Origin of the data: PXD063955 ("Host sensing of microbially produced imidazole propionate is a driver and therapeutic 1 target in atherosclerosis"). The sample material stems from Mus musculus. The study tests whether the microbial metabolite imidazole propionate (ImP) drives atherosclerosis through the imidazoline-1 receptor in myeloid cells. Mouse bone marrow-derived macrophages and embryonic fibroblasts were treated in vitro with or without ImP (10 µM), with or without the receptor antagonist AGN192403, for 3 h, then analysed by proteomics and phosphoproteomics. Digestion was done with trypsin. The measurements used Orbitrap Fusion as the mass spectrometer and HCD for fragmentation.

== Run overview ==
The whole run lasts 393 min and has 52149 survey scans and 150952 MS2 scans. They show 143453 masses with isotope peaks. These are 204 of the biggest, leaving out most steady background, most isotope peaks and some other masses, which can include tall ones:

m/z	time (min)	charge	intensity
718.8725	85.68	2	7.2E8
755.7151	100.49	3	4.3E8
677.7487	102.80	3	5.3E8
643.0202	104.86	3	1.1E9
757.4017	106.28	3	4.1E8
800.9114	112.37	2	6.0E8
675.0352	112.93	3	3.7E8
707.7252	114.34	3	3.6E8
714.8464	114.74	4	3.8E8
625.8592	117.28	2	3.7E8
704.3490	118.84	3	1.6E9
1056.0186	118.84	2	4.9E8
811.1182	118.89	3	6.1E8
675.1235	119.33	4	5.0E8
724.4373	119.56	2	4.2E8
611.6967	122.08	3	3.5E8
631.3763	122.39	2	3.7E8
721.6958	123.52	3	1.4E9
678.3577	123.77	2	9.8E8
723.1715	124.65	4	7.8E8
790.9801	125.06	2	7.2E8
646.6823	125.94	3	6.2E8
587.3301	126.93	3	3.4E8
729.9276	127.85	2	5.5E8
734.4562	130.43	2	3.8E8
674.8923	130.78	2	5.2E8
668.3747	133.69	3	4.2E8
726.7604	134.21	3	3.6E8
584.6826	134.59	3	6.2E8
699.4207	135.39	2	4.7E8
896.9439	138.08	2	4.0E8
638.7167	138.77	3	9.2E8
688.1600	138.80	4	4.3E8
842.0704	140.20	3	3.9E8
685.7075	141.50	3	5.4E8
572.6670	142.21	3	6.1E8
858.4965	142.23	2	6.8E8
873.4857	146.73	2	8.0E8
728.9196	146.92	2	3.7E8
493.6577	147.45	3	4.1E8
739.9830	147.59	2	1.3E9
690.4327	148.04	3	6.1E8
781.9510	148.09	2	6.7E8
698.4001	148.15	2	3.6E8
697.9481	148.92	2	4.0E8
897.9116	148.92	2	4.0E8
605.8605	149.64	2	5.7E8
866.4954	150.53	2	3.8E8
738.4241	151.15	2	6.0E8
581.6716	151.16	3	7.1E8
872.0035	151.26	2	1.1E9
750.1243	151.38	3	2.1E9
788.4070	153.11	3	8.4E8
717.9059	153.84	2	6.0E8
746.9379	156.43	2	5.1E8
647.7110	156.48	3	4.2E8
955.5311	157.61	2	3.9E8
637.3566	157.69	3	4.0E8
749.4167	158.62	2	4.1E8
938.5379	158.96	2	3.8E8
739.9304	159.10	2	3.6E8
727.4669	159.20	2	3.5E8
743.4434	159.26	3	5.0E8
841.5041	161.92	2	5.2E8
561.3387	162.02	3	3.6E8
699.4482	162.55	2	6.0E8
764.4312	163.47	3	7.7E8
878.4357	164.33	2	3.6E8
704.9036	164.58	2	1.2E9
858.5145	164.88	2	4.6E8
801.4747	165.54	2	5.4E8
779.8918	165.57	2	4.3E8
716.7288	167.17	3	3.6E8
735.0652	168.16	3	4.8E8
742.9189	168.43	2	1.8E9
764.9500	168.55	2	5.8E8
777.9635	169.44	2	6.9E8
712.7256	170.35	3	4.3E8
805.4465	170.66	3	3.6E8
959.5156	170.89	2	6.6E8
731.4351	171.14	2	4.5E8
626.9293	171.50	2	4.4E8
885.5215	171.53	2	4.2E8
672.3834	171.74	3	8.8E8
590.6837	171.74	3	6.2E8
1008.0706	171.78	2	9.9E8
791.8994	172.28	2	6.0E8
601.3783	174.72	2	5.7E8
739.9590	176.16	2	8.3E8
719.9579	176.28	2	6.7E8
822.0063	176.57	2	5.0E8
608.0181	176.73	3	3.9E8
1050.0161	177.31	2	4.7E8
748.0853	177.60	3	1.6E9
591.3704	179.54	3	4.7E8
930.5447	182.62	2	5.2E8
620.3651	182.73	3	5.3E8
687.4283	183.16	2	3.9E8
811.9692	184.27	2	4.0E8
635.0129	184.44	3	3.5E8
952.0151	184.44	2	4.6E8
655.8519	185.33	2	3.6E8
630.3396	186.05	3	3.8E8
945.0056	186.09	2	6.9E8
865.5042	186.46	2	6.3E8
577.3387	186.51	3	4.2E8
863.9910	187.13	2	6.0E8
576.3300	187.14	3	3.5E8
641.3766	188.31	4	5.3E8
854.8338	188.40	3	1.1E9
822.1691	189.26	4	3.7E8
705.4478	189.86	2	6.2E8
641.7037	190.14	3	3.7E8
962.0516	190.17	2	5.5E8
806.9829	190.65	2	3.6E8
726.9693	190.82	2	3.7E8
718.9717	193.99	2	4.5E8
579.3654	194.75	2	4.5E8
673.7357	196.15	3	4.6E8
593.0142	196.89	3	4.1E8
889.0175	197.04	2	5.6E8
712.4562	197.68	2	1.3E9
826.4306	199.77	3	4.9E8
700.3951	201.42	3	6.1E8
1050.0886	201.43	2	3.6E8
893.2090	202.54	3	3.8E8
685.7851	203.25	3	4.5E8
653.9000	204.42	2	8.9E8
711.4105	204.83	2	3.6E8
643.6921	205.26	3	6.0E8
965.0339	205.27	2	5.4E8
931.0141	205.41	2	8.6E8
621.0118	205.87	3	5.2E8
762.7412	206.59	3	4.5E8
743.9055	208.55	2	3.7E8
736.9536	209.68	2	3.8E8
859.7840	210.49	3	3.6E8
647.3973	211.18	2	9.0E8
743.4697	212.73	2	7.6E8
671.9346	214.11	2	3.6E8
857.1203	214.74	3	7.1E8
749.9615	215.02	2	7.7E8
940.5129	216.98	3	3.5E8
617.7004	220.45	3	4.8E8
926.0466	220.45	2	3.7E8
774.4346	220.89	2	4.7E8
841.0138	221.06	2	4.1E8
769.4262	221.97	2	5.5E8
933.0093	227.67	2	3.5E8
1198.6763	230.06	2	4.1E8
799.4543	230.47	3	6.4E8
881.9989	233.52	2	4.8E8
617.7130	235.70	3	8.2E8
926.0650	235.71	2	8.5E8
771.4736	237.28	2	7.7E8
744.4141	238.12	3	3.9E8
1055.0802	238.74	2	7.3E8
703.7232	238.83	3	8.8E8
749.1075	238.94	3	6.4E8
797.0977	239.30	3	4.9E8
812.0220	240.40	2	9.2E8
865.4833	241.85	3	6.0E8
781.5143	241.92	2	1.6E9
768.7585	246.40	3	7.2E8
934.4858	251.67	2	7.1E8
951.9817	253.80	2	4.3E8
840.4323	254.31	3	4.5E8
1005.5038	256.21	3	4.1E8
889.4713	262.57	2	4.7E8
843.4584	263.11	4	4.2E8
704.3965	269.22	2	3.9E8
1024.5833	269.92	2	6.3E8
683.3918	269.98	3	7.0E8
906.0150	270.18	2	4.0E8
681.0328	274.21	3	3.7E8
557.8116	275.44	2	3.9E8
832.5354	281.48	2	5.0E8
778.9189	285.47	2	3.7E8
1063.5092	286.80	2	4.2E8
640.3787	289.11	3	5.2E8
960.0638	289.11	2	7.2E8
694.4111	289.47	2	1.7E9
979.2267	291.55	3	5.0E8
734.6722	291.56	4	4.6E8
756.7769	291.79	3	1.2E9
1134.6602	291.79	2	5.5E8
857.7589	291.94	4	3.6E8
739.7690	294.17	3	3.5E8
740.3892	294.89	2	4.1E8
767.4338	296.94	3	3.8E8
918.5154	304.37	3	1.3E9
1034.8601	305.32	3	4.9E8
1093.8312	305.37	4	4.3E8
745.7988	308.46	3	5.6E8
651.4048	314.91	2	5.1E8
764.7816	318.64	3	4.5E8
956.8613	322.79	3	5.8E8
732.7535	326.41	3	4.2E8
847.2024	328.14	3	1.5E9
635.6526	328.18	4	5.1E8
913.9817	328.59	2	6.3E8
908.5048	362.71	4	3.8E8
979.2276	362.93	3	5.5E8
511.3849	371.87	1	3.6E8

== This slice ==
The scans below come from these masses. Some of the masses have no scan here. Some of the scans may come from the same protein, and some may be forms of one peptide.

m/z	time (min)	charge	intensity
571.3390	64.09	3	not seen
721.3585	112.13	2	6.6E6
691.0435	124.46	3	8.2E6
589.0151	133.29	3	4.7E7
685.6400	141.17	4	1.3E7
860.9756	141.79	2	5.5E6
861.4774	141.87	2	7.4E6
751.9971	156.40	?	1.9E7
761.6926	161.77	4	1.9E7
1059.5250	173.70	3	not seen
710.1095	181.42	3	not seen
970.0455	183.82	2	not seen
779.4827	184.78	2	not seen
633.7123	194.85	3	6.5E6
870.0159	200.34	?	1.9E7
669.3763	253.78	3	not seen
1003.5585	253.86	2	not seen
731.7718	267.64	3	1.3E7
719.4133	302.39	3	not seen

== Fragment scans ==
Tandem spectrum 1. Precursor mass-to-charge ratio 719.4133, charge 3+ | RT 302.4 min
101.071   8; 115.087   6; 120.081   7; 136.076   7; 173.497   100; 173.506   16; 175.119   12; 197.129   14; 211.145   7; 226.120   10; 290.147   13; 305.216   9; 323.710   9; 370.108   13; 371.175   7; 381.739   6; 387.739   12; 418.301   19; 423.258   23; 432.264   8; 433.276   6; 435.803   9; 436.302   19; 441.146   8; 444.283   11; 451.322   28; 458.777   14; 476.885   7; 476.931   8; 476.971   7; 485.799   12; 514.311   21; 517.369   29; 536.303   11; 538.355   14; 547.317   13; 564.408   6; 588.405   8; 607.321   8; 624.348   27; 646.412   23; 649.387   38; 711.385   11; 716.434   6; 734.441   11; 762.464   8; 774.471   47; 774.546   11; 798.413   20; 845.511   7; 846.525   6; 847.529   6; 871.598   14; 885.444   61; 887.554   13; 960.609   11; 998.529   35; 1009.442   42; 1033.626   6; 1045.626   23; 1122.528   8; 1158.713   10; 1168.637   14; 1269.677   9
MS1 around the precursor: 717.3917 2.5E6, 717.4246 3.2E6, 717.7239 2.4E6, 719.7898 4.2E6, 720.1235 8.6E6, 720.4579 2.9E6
Peaks accounted for:
- Q immonium, 101.071
- y1, 175.119
- intact tag, 305.216
- b1, 418.301
- b2, 517.369
- y6-NH3, 607.321
- y6, 624.348
- b3, 646.412
- y7, 711.385
- b4, 774.471
- y8, 798.413
- y9, 885.444
- b5, 887.554
- y10, 998.529
- b7, 1045.626
- b8, 1158.713
- y12, 1168.637
- y13, 1269.677
What it could be:
  [TMTpro]-LVEQLTGLISSSPGPPTR: 99%
Apparently also in the isolation window: [TMTpro]-TLQSLLTPQPPLLK[TMTpro]/3 at m/z 719.79, with y1 451.322, y2 564.408, b4 734.441, y4 774.546, b5 847.529, y5 871.598, b6 960.609

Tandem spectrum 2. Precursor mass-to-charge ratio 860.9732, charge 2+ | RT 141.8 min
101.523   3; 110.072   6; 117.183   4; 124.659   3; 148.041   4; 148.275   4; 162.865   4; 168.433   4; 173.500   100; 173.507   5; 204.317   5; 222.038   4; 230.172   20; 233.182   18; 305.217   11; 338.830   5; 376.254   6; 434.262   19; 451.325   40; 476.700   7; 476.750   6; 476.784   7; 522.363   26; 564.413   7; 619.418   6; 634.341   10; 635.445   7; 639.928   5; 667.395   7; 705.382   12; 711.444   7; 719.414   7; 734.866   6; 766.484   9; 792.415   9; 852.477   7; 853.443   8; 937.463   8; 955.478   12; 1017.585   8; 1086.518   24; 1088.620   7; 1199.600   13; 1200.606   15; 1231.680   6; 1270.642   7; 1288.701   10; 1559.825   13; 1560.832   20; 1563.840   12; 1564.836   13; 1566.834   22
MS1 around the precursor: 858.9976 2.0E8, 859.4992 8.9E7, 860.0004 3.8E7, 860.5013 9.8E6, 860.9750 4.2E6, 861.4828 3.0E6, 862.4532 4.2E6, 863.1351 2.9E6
Peaks accounted for:
- intact tag, 305.217
- b1, 434.262
- y1, 451.325
- y2, 522.363
- b3, 634.341
- y3, 635.445
- b4, 705.382
- y4, 766.484
- b5, 792.415
- precursor-NH3(2+), 852.477
- b6-H2O, 937.463
- b6, 955.478
- b7, 1086.518
- b8, 1199.600
- b8 M+1, 1200.606
- b9, 1270.642
What it could be:
  [TMTpro]-EAEASYMLAK[TMTpro]: 99%

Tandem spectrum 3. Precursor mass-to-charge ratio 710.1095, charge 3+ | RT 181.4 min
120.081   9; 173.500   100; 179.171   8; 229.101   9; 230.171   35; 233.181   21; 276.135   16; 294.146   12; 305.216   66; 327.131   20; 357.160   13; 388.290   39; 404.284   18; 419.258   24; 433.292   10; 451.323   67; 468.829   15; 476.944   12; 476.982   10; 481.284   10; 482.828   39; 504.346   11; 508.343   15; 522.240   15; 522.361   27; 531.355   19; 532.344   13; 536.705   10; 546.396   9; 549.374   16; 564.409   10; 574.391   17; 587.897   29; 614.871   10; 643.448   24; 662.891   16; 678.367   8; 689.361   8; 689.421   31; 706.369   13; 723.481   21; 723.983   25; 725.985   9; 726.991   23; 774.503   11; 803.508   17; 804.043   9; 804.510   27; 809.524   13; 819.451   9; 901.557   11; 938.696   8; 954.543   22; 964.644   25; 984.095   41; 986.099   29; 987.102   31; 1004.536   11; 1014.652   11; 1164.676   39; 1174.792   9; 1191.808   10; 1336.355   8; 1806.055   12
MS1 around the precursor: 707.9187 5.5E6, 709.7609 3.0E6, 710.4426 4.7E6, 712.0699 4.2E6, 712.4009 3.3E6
Peaks accounted for:
- F immonium, 120.081
- y2-H2O, 276.135
- y2, 294.146
- intact tag, 305.216
- PMQ internal, 357.160
- b1, 419.258
- b3(2+), 482.828
- a2, 504.346
- y4, 522.240
- b4(2+), 531.355
- b2, 532.344
- b5(2+), 587.897
- LK[TMTpro]P internal, 643.448
- b6(2+), 804.043
- y5, 954.543
- b3, 964.644
- y7, 1164.676
- b5, 1174.792
What it could be:
  [TMTpro]-NLK[TMTpro]PIK[TMTpro]PMQF: 99%

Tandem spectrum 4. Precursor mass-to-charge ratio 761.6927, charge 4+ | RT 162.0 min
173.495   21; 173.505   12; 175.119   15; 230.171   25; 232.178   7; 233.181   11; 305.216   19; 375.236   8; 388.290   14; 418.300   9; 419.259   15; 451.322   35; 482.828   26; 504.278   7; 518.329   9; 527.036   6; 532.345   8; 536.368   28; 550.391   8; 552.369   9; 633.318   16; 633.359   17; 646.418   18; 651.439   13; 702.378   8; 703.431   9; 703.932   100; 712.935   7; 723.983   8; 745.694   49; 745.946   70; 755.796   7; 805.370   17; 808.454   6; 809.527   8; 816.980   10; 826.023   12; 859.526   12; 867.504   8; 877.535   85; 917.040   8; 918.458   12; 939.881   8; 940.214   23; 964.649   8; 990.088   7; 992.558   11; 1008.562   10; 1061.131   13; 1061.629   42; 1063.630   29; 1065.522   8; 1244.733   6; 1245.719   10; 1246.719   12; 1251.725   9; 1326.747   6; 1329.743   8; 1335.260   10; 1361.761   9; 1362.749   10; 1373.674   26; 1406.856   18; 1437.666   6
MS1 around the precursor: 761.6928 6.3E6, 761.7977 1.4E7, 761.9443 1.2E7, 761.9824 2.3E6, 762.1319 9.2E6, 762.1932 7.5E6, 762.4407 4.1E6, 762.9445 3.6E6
Against scan 3, this peptide measures about 915.44 Da heavier. Shared peaks include scan 3's b1, b2, b3 and b3(2+). Shifted by that mass: that scan's y4 to 1437.666 (y12 here).
Peaks accounted for:
- y1, 175.119
- intact tag, 305.216
- y3, 375.236
- b1, 419.259
- b3(2+), 482.828
- y4, 504.278
- b2, 532.345
- b6(3+), 536.368
- y5, 633.318
- precursor-CH4SO(4+), 745.694
- precursor-CH4SO(4+) M+1, 745.946
- y7, 805.370
- y8, 918.458
- b3, 964.649
- y9, 1065.522
- b15-NH3(2+), 1326.747
- b15(2+), 1335.260
- y12-CH4SO, 1373.674
- y12, 1437.666
What it could be:
  [TMTpro]-NLK[TMTpro]PIK[TMTpro]PM[Oxidation]QFLGDEETVR: 99%
Apparently also in the isolation window: [TMTpro]-NVDILK[TMTpro]DPETVK[TMTpro]/3 at m/z 761.80, with y1 451.322, b2 518.329, y2 550.391, b3 633.359, y3 651.439, b5 859.526, y5 877.535, y6 992.558, b7 1406.856

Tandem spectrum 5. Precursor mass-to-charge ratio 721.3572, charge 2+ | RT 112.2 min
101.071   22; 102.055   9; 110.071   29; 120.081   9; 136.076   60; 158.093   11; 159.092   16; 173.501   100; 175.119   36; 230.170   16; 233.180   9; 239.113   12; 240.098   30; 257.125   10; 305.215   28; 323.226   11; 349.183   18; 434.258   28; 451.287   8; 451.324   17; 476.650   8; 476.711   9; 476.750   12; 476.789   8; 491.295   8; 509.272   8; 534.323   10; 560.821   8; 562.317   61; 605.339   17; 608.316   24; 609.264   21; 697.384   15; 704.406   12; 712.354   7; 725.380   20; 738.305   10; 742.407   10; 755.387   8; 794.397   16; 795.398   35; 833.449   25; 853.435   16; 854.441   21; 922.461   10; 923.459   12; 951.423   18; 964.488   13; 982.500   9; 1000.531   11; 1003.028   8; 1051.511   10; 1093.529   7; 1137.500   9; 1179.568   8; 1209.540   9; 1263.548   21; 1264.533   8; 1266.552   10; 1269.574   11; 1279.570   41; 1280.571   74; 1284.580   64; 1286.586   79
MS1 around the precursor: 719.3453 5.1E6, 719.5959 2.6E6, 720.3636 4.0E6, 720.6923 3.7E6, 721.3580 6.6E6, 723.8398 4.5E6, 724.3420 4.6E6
Peaks accounted for:
- E immonium, 102.055
- y1-NH3, 158.093
- W immonium, 159.092
- y1, 175.119
- intact tag, 305.215
- y3, 349.183
- b1, 491.295
- b2, 605.339
- y5, 609.264
- b3, 704.406
- precursor-H2O(2+), 712.354
- y6, 738.305
- b4, 833.449
- y8, 951.423
- b5, 964.488
- b6, 1093.529
What it could be:
  [TMTpro]-WNVEMESSR: 99%

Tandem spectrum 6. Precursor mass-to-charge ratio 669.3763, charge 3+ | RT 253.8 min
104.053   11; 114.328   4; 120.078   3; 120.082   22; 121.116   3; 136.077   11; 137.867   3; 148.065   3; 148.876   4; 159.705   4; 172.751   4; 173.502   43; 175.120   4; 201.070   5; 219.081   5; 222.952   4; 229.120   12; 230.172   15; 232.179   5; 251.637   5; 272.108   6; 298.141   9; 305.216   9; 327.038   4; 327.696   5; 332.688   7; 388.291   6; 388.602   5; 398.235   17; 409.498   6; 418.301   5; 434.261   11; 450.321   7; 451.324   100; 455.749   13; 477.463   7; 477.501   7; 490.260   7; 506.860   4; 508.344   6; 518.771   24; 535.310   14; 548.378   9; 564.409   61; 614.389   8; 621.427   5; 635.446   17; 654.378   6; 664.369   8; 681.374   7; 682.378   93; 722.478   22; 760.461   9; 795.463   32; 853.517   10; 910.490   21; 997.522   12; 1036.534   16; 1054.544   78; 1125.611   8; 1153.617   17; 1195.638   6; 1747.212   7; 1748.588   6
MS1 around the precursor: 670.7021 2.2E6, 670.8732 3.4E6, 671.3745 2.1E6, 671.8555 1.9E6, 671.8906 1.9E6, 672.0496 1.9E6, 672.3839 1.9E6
Peaks accounted for:
- M immonium, 104.053
- F immonium, 120.082
- MS-H2O internal, 201.070
- MS internal, 219.081
- ID internal, 229.120
- intact tag, 305.216
- b1, 434.261
- y1, 451.324
- b2, 535.310
- y2, 564.409
- y3, 635.446
- a3, 654.378
- b3-H2O, 664.369
- b3, 682.378
- y4, 722.478
- b4, 795.463
- y5, 853.517
- b5, 910.490
- b6, 997.522
- b7-H2O, 1036.534
- b7, 1054.544
- b8, 1153.617
What it could be:
  [TMTpro]-ETFIDSGVMSAIK[TMTpro]: 99%

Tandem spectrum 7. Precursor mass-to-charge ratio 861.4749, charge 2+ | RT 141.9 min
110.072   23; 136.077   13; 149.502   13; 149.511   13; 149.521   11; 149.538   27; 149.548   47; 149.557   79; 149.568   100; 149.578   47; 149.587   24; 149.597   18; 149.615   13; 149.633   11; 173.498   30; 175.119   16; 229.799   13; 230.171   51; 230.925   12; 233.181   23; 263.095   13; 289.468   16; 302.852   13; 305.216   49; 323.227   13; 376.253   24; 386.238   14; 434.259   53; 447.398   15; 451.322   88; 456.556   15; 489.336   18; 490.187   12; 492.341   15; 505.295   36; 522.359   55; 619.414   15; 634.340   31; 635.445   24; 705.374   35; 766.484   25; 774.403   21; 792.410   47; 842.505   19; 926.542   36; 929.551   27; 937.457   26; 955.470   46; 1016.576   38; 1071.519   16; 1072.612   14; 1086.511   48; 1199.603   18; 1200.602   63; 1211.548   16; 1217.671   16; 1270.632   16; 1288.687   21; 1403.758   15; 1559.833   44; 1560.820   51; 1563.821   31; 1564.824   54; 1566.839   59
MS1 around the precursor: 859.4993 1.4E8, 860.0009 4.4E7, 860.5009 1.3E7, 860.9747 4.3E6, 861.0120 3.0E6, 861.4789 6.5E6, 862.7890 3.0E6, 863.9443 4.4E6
Peaks accounted for:
- Y immonium, 136.077
- intact tag, 305.216
- b1, 434.259
- y1, 451.322
- b2, 505.295
- y2, 522.359
- b3, 634.340
- y3, 635.445
- b4, 705.374
- y4, 766.484
- b5-H2O, 774.403
- b5, 792.410
- y5, 929.551
- b6-H2O, 937.457
- b6, 955.470
- y6, 1016.576
- b7, 1086.511
- b8, 1199.603
- b8 M+1, 1200.602
- b9, 1270.632
What it could be:
  [TMTpro]-EAEASYMLAK[TMTpro] with an M+1 precursor: 99%

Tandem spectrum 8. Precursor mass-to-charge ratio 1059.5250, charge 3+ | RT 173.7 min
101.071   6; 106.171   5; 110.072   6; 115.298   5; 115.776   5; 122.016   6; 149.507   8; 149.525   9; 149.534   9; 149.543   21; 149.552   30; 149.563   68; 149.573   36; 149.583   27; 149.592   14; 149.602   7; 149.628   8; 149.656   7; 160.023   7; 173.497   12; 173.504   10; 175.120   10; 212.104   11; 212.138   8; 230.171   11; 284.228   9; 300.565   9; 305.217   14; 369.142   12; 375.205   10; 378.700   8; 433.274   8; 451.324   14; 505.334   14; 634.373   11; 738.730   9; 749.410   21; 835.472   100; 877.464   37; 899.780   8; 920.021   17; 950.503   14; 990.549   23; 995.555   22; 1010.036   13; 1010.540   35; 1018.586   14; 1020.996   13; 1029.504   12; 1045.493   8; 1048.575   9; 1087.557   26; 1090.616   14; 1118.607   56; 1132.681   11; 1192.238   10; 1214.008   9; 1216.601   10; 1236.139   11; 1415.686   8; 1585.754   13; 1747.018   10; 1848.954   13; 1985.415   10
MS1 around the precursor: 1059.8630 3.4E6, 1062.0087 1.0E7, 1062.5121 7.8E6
Peaks accounted for:
- Q immonium, 101.071
- H immonium, 110.072
- y1, 175.120
- intact tag, 305.217
- b2, 505.334
- b3, 634.373
- b4, 749.410
- y7, 835.472
- b5, 877.464
- y8, 950.503
- b6, 990.549
- y20-NH3(2+), 1020.996
- y20(2+), 1029.504
- y9, 1087.557
- a7, 1090.616
- b7, 1118.607
- y10, 1216.601
What it could be:
  [TMTpro]-SIEDQLQPNSASGSGALEHDPSSIYLR with an M+1 precursor: 80%
  [TMTpro]-SIEDQLQPN[Deamidated]SASGSGALEHDPSSIYLR: 10%
The 1 Da shift has two readings: isotope or deamidation.

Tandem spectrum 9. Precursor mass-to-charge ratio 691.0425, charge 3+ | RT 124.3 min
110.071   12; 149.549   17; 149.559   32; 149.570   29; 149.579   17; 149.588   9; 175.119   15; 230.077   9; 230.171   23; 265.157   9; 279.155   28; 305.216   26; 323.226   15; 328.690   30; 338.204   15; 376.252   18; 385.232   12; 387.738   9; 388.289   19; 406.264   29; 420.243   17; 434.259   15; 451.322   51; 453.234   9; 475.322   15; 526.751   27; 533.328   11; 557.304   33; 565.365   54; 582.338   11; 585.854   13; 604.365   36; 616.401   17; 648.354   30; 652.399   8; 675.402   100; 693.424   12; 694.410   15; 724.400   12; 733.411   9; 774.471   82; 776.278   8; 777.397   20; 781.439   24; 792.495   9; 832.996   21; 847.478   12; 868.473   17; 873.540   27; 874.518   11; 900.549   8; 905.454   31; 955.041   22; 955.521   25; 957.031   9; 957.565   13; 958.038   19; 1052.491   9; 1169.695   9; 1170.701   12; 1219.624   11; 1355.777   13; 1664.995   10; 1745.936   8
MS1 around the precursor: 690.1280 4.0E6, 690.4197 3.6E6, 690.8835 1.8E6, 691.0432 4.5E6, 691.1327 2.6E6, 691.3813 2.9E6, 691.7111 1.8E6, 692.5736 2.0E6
Peaks accounted for:
- intact tag, 305.216
- b1, 376.252
- y1, 451.322
- b2, 475.322
- y2, 565.365
- b3, 604.365
- b4, 675.402
- y3, 694.410
- b5, 774.471
- y4, 781.439
- y5, 868.473
- b6, 873.540
What it could be:
  [TMTpro]-AVEAVVNDTSSENK[TMTpro]: 99%

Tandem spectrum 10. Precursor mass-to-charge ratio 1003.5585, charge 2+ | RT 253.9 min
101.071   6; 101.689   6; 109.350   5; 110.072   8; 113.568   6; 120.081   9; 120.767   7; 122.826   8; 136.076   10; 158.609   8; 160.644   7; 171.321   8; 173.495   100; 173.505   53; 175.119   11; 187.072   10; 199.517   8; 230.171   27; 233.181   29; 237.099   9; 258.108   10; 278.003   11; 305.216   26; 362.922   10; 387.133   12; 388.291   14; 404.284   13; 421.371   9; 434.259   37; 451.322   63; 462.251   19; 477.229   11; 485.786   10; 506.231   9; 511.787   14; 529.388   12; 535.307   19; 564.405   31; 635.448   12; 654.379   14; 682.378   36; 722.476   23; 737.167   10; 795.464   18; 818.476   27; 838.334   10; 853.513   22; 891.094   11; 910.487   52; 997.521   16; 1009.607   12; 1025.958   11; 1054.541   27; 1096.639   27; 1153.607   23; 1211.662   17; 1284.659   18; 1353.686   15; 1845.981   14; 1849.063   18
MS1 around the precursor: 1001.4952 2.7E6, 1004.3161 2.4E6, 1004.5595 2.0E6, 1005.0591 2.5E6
The same neutral mass as scan 6, at another charge and at about the same time. Recurring here: that scan's b6, b7, b8, y1, y2, y3, y4 and y5.
Peaks accounted for:
- F immonium, 120.081
- intact tag, 305.216
- b1, 434.259
- y1, 451.322
- b2, 535.307
- y2, 564.405
- y3, 635.448
- a3, 654.379
- b3, 682.378
- y4, 722.476
- b4, 795.464
- y5, 853.513
- b5, 910.487
- b6, 997.521
- y7, 1009.607
- b7, 1054.541
- y8, 1096.639
- b8, 1153.607
- y9, 1211.662
- b9, 1284.659
- b10-H2O, 1353.686
What it could be:
  [TMTpro]-ETFIDSGVMSAIK[TMTpro]: 99%

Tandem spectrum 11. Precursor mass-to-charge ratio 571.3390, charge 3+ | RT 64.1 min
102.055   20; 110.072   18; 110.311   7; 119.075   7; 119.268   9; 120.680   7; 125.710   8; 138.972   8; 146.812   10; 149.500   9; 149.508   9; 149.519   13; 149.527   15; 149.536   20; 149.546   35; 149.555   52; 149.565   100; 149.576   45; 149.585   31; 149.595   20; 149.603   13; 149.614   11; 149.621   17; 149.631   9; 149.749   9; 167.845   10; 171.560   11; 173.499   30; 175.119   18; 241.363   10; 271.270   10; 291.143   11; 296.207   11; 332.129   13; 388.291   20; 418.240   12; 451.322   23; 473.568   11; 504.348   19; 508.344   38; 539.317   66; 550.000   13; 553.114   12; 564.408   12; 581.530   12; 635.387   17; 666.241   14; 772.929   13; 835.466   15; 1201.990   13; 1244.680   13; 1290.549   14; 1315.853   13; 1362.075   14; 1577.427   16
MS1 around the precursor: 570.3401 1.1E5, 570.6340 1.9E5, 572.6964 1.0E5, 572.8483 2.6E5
Peaks accounted for:
- E immonium, 102.055
- AME internal, 332.129
- b5(2+), 418.240
- y1, 451.322
- b2, 504.348
- y2, 508.344
- y8(2+), 539.317
- b3, 635.387
- b5, 835.466
- b10-NH3, 1244.680
What it could be:
  K[TMTpro]AMEAVAAQGK[TMTpro]: 65%

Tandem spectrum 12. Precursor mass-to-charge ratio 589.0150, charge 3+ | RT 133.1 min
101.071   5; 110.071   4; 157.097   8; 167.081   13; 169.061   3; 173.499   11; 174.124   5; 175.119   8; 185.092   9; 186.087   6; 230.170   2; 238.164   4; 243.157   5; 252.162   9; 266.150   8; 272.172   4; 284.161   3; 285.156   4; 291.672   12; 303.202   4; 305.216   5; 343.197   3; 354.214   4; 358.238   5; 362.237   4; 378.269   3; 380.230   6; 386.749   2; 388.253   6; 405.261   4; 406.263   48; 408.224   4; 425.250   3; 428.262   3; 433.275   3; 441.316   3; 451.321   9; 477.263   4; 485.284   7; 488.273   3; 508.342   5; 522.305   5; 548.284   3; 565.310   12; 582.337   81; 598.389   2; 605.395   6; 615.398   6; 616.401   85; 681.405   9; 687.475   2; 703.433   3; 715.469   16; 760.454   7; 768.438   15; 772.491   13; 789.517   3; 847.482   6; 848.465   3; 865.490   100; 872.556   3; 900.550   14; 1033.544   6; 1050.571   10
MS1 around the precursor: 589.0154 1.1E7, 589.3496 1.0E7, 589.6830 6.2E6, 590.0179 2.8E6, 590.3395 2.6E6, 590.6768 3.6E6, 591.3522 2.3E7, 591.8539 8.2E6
Peaks accounted for:
- Q immonium, 101.071
- VG internal, 157.097
- PS-H2O internal, 167.081
- y1, 175.119
- PS internal, 185.092
- GQ internal, 186.087
- PSV-H2O internal, 266.150
- PSV internal, 284.161
- VGQ internal, 285.156
- y6(2+), 291.672
- intact tag, 305.216
- y3-NH3, 354.214
- a1, 378.269
- b1, 406.263
- PGGPV internal, 408.224
- y4, 428.262
- y5, 485.284
- y10-H2O(2+), 488.273
- y6-NH3, 565.310
- y6, 582.337
- b3-H2O, 598.389
- b3, 616.401
- y7, 681.405
- a4, 687.475
- b4, 715.469
- y8, 768.438
- b5, 772.491
- y9-H2O, 847.482
- y9-NH3, 848.465
- y9, 865.490
- a6, 872.556
- b6, 900.550
- y11-NH3, 1033.544
- y11, 1050.571
What it could be:
  [TMTpro]-TPIVGQPSVPGGPVR: 75%

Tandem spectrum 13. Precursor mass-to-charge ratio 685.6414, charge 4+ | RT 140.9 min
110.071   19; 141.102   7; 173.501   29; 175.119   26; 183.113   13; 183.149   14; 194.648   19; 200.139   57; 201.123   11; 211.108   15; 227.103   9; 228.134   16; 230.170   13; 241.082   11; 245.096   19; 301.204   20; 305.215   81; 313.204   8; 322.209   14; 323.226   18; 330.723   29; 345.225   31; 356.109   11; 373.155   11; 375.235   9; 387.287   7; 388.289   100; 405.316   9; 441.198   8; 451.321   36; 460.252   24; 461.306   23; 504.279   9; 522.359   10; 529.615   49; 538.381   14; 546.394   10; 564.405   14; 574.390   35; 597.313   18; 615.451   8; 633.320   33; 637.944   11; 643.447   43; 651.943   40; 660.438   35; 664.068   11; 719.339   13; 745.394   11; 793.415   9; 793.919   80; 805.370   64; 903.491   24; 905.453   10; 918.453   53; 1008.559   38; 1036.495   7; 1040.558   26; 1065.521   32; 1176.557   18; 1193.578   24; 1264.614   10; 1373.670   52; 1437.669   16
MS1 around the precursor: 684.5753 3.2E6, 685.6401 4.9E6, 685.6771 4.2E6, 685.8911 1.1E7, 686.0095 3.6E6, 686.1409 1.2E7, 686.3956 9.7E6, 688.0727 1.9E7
Against scan 4, this peptide measures about 304.21 Da lighter. Shared peaks include scan 4's y1, y3, y4, y5, y7, y8, y9 and y12. Shifted by that mass, divided by the ion's charge: that scan's b2 to 228.134, b3 to 660.438, b3(2+) to 330.723.
Peaks accounted for:
- y1, 175.119
- a2, 200.139
- b2-NH3, 211.108
- b2, 228.134
- intact tag, 305.215
- b3-NH3(2+), 322.209
- b3(2+), 330.723
- PM[Oxidation]Q internal, 373.155
- y3, 375.235
- y4, 504.279
- y5, 633.320
- LK[TMTpro]P internal, 643.447
- b6(2+), 651.943
- b3, 660.438
- y12(2+), 719.339
- y7, 805.370
- y8, 918.453
- y15-CH4SO(2+), 1008.559
- y15(2+), 1040.558
- y9, 1065.521
- y10-NH3, 1176.557
- y10, 1193.578
- y12-CH4SO, 1373.670
- y12, 1437.669
What it could be:
  NLK[TMTpro]PIK[TMTpro]PM[Oxidation]QFLGDEETVR: 80%
  NLK[TMTpro]PIK[TMTpro]P[Oxidation]MQFLGDEETVR: 15%
Same sequence; the site is what is uncertain.

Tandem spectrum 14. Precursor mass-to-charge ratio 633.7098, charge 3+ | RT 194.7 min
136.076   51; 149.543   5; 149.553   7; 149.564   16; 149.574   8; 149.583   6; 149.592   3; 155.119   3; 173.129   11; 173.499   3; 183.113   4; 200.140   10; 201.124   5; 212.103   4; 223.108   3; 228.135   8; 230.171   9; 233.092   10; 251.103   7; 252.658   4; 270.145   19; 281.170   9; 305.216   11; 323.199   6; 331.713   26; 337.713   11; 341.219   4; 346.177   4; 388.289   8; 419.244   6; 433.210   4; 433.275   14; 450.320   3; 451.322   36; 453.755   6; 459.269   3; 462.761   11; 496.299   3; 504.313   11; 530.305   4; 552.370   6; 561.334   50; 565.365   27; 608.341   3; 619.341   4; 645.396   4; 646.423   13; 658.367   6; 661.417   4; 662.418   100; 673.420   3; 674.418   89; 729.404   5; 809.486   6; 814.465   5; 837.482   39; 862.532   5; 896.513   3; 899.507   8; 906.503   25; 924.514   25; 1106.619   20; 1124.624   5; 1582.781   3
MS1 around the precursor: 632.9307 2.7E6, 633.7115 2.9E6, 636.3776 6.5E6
Peaks accounted for:
- Y immonium, 136.076
- SI-CO internal, 173.129
- SI-H2O internal, 183.113
- SI internal, 201.124
- PN internal, 212.103
- YS-CO internal, 223.108
- YS-H2O internal, 233.092
- YS internal, 251.103
- intact tag, 305.216
- y3-NH3(2+), 323.199
- y3(2+), 331.713
- b1, 433.275
- y1, 451.322
- b2, 504.313
- b3, 561.334
- y2, 565.365
- y3-NH3, 645.396
- a4, 646.423
- y3, 662.418
- b4, 674.418
- a5, 809.486
- b5, 837.482
- y5, 862.532
- b6-H2O, 906.503
- b6, 924.514
- b8-H2O, 1106.619
- b8, 1124.624
What it could be:
  [TMTpro]-QAGLYSISLPNK[TMTpro]: 99%

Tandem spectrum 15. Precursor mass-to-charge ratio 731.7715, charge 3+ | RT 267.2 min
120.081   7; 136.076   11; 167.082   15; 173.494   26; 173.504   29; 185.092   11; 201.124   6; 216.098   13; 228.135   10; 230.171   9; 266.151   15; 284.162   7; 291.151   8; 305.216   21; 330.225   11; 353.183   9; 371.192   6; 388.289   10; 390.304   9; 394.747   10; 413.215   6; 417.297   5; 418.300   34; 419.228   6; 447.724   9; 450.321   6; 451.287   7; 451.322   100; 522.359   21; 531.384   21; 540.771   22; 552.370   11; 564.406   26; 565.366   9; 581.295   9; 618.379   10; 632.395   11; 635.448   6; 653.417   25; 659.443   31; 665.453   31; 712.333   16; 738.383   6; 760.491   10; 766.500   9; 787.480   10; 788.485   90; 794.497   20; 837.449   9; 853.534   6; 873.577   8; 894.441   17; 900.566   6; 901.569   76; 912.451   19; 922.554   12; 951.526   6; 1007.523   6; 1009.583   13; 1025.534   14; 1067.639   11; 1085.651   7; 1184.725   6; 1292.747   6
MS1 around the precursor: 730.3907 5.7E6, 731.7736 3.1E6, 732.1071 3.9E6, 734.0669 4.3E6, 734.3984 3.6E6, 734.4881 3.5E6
Peaks accounted for:
- PS-H2O internal, 167.082
- PS internal, 185.092
- SQ internal, 216.098
- PSV-H2O internal, 266.151
- PSV internal, 284.162
- intact tag, 305.216
- LQE-H2O internal, 353.183
- LQE internal, 371.192
- a1, 390.304
- b1, 418.300
- y1, 451.322
- b2, 531.384
- y2, 564.406
- b3, 659.443
- y3, 665.453
- a4, 760.491
- b4, 788.485
- y4, 794.497
- a5, 873.577
- b5, 901.569
- y5, 922.554
- y6, 1009.583
- b7-H2O, 1067.639
- b7, 1085.651
- b8, 1184.725
- y9, 1292.747
What it could be:
  [TMTpro]-ILQELPSVSQETLK[TMTpro]: 99%

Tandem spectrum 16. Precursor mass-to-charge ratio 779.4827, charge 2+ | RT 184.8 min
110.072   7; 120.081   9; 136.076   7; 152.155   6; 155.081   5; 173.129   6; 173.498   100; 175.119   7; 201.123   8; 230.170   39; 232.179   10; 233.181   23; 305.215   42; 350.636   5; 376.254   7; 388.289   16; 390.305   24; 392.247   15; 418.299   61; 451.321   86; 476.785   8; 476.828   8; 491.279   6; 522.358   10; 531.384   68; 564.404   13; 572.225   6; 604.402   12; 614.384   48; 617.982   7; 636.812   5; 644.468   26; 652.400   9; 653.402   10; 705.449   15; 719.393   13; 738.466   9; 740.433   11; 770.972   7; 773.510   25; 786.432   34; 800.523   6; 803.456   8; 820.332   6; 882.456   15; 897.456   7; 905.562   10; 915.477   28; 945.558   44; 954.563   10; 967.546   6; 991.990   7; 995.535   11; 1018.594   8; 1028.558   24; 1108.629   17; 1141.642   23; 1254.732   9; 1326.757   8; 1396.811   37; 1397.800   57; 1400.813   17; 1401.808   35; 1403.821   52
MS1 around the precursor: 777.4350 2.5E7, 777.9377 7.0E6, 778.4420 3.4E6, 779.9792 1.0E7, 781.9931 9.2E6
Peaks accounted for:
- intact tag, 305.215
- b1, 392.247
- y1, 451.321
- y2, 522.358
- b3, 604.402
- y3, 653.402
- b4, 705.449
- y4, 740.433
- precursor-NH3(2+), 770.972
- b5-H2O, 800.523
- b6, 905.562
- y6, 954.563
- b7-H2O, 1018.594
What it could be:
  [TMTpro]-SIVTLSMAK[TMTpro]: 99%
Apparently also in the isolation window: [TMTpro]-LLIEGDYK[TMTpro]/2 at m/z 779.97, with b2 531.384, y2 614.384, b3 644.468, b4 773.510, y4 786.432, y5 915.477, b6 945.558, y6 1028.558, b7 1108.629, y7 1141.642

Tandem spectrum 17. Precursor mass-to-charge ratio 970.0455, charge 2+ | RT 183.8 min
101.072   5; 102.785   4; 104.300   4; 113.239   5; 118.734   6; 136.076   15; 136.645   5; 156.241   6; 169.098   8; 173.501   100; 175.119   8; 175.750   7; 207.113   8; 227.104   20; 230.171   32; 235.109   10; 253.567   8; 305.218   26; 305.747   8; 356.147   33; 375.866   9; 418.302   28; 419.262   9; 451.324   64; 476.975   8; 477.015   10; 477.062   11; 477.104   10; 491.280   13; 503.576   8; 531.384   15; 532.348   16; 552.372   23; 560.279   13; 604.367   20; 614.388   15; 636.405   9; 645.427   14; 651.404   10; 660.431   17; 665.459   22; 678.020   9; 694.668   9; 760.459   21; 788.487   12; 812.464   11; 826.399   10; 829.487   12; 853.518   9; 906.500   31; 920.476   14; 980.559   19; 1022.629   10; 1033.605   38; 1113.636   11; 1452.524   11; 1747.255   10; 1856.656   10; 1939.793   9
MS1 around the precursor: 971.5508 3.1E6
Peaks accounted for:
- Q immonium, 101.072
- intact tag, 305.218
- b1, 418.302
- y1, 451.324
- b2, 531.384
- y3, 636.405
- b3, 660.431
- b5, 906.500
- y7, 1033.605
What it could be:
  [TMTpro]-ILEMDPSNVQGK[TMTpro]: 99%

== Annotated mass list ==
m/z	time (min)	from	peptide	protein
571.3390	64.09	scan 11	K[TMTpro]AMEAVAAQGK[TMTpro] (uncertain)	Pgam1 (or a close relative), if the peptide is right
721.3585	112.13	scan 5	[TMTpro]-WNVEMESSR	Iws1
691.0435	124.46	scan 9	[TMTpro]-AVEAVVNDTSSENK[TMTpro]	Heatr5b
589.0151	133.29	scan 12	[TMTpro]-TPIVGQPSVPGGPVR (uncertain)	-
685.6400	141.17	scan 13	NLK[TMTpro]PIK[TMTpro]PM[Oxidation]QFLGDEETVR (site uncertain)	Pgam1
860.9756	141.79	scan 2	[TMTpro]-EAEASYMLAK[TMTpro]	Tmtc3
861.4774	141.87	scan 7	[TMTpro]-EAEASYMLAK[TMTpro] with an M+1 precursor	Tmtc3
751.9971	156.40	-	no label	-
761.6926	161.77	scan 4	[TMTpro]-NLK[TMTpro]PIK[TMTpro]PM[Oxidation]QFLGDEETVR	Pgam1
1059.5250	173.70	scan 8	[TMTpro]-SIEDQLQPNSASGSGALEHDPSSIYLR with an M+1 precursor (uncertain)	Heatr5b
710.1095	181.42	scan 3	[TMTpro]-NLK[TMTpro]PIK[TMTpro]PMQF	Pgam1
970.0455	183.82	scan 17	[TMTpro]-ILEMDPSNVQGK[TMTpro]	Tmtc3
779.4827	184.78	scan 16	[TMTpro]-SIVTLSMAK[TMTpro]	Heatr5b
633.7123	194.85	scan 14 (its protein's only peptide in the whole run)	[TMTpro]-QAGLYSISLPNK[TMTpro]	Hacd2 (rests on one peptide)
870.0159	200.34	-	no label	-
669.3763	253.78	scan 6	[TMTpro]-ETFIDSGVMSAIK[TMTpro]	Iws1
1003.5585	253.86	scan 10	[TMTpro]-ETFIDSGVMSAIK[TMTpro]	Iws1
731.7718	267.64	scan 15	[TMTpro]-ILQELPSVSQETLK[TMTpro]	Iws1
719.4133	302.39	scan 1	[TMTpro]-LVEQLTGLISSSPGPPTR	Heatr5b

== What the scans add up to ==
- Scans 1, 8, 9 and 16: 4 peptides of HEAT repeat-containing protein 5B (Heatr5b, Q8C547). These scans cover residues 52-69, 391-404, 737-763 and 1814-1822 of its 2070 residues.
- Scans 2, 7 and 17: 2 peptides of Protein O-mannosyl-transferase TMTC3 (Tmtc3, Q8BRH0). These scans cover residues 503-512 and 768-779 of its 920 residues.
- Scans 3, 4 and 13: 2 peptides of Phosphoglycerate mutase 1 (Pgam1, Q9DBJ1). These scans cover residues 223-240 of its 254 residues. Scan 11 may belong here too.
- Scans 5, 6, 10 and 15: 3 peptides of Protein IWS1 homolog (Iws1, Q8C1D8). These scans cover residues 552-564, 587-600 and 715-723 of its 766 residues.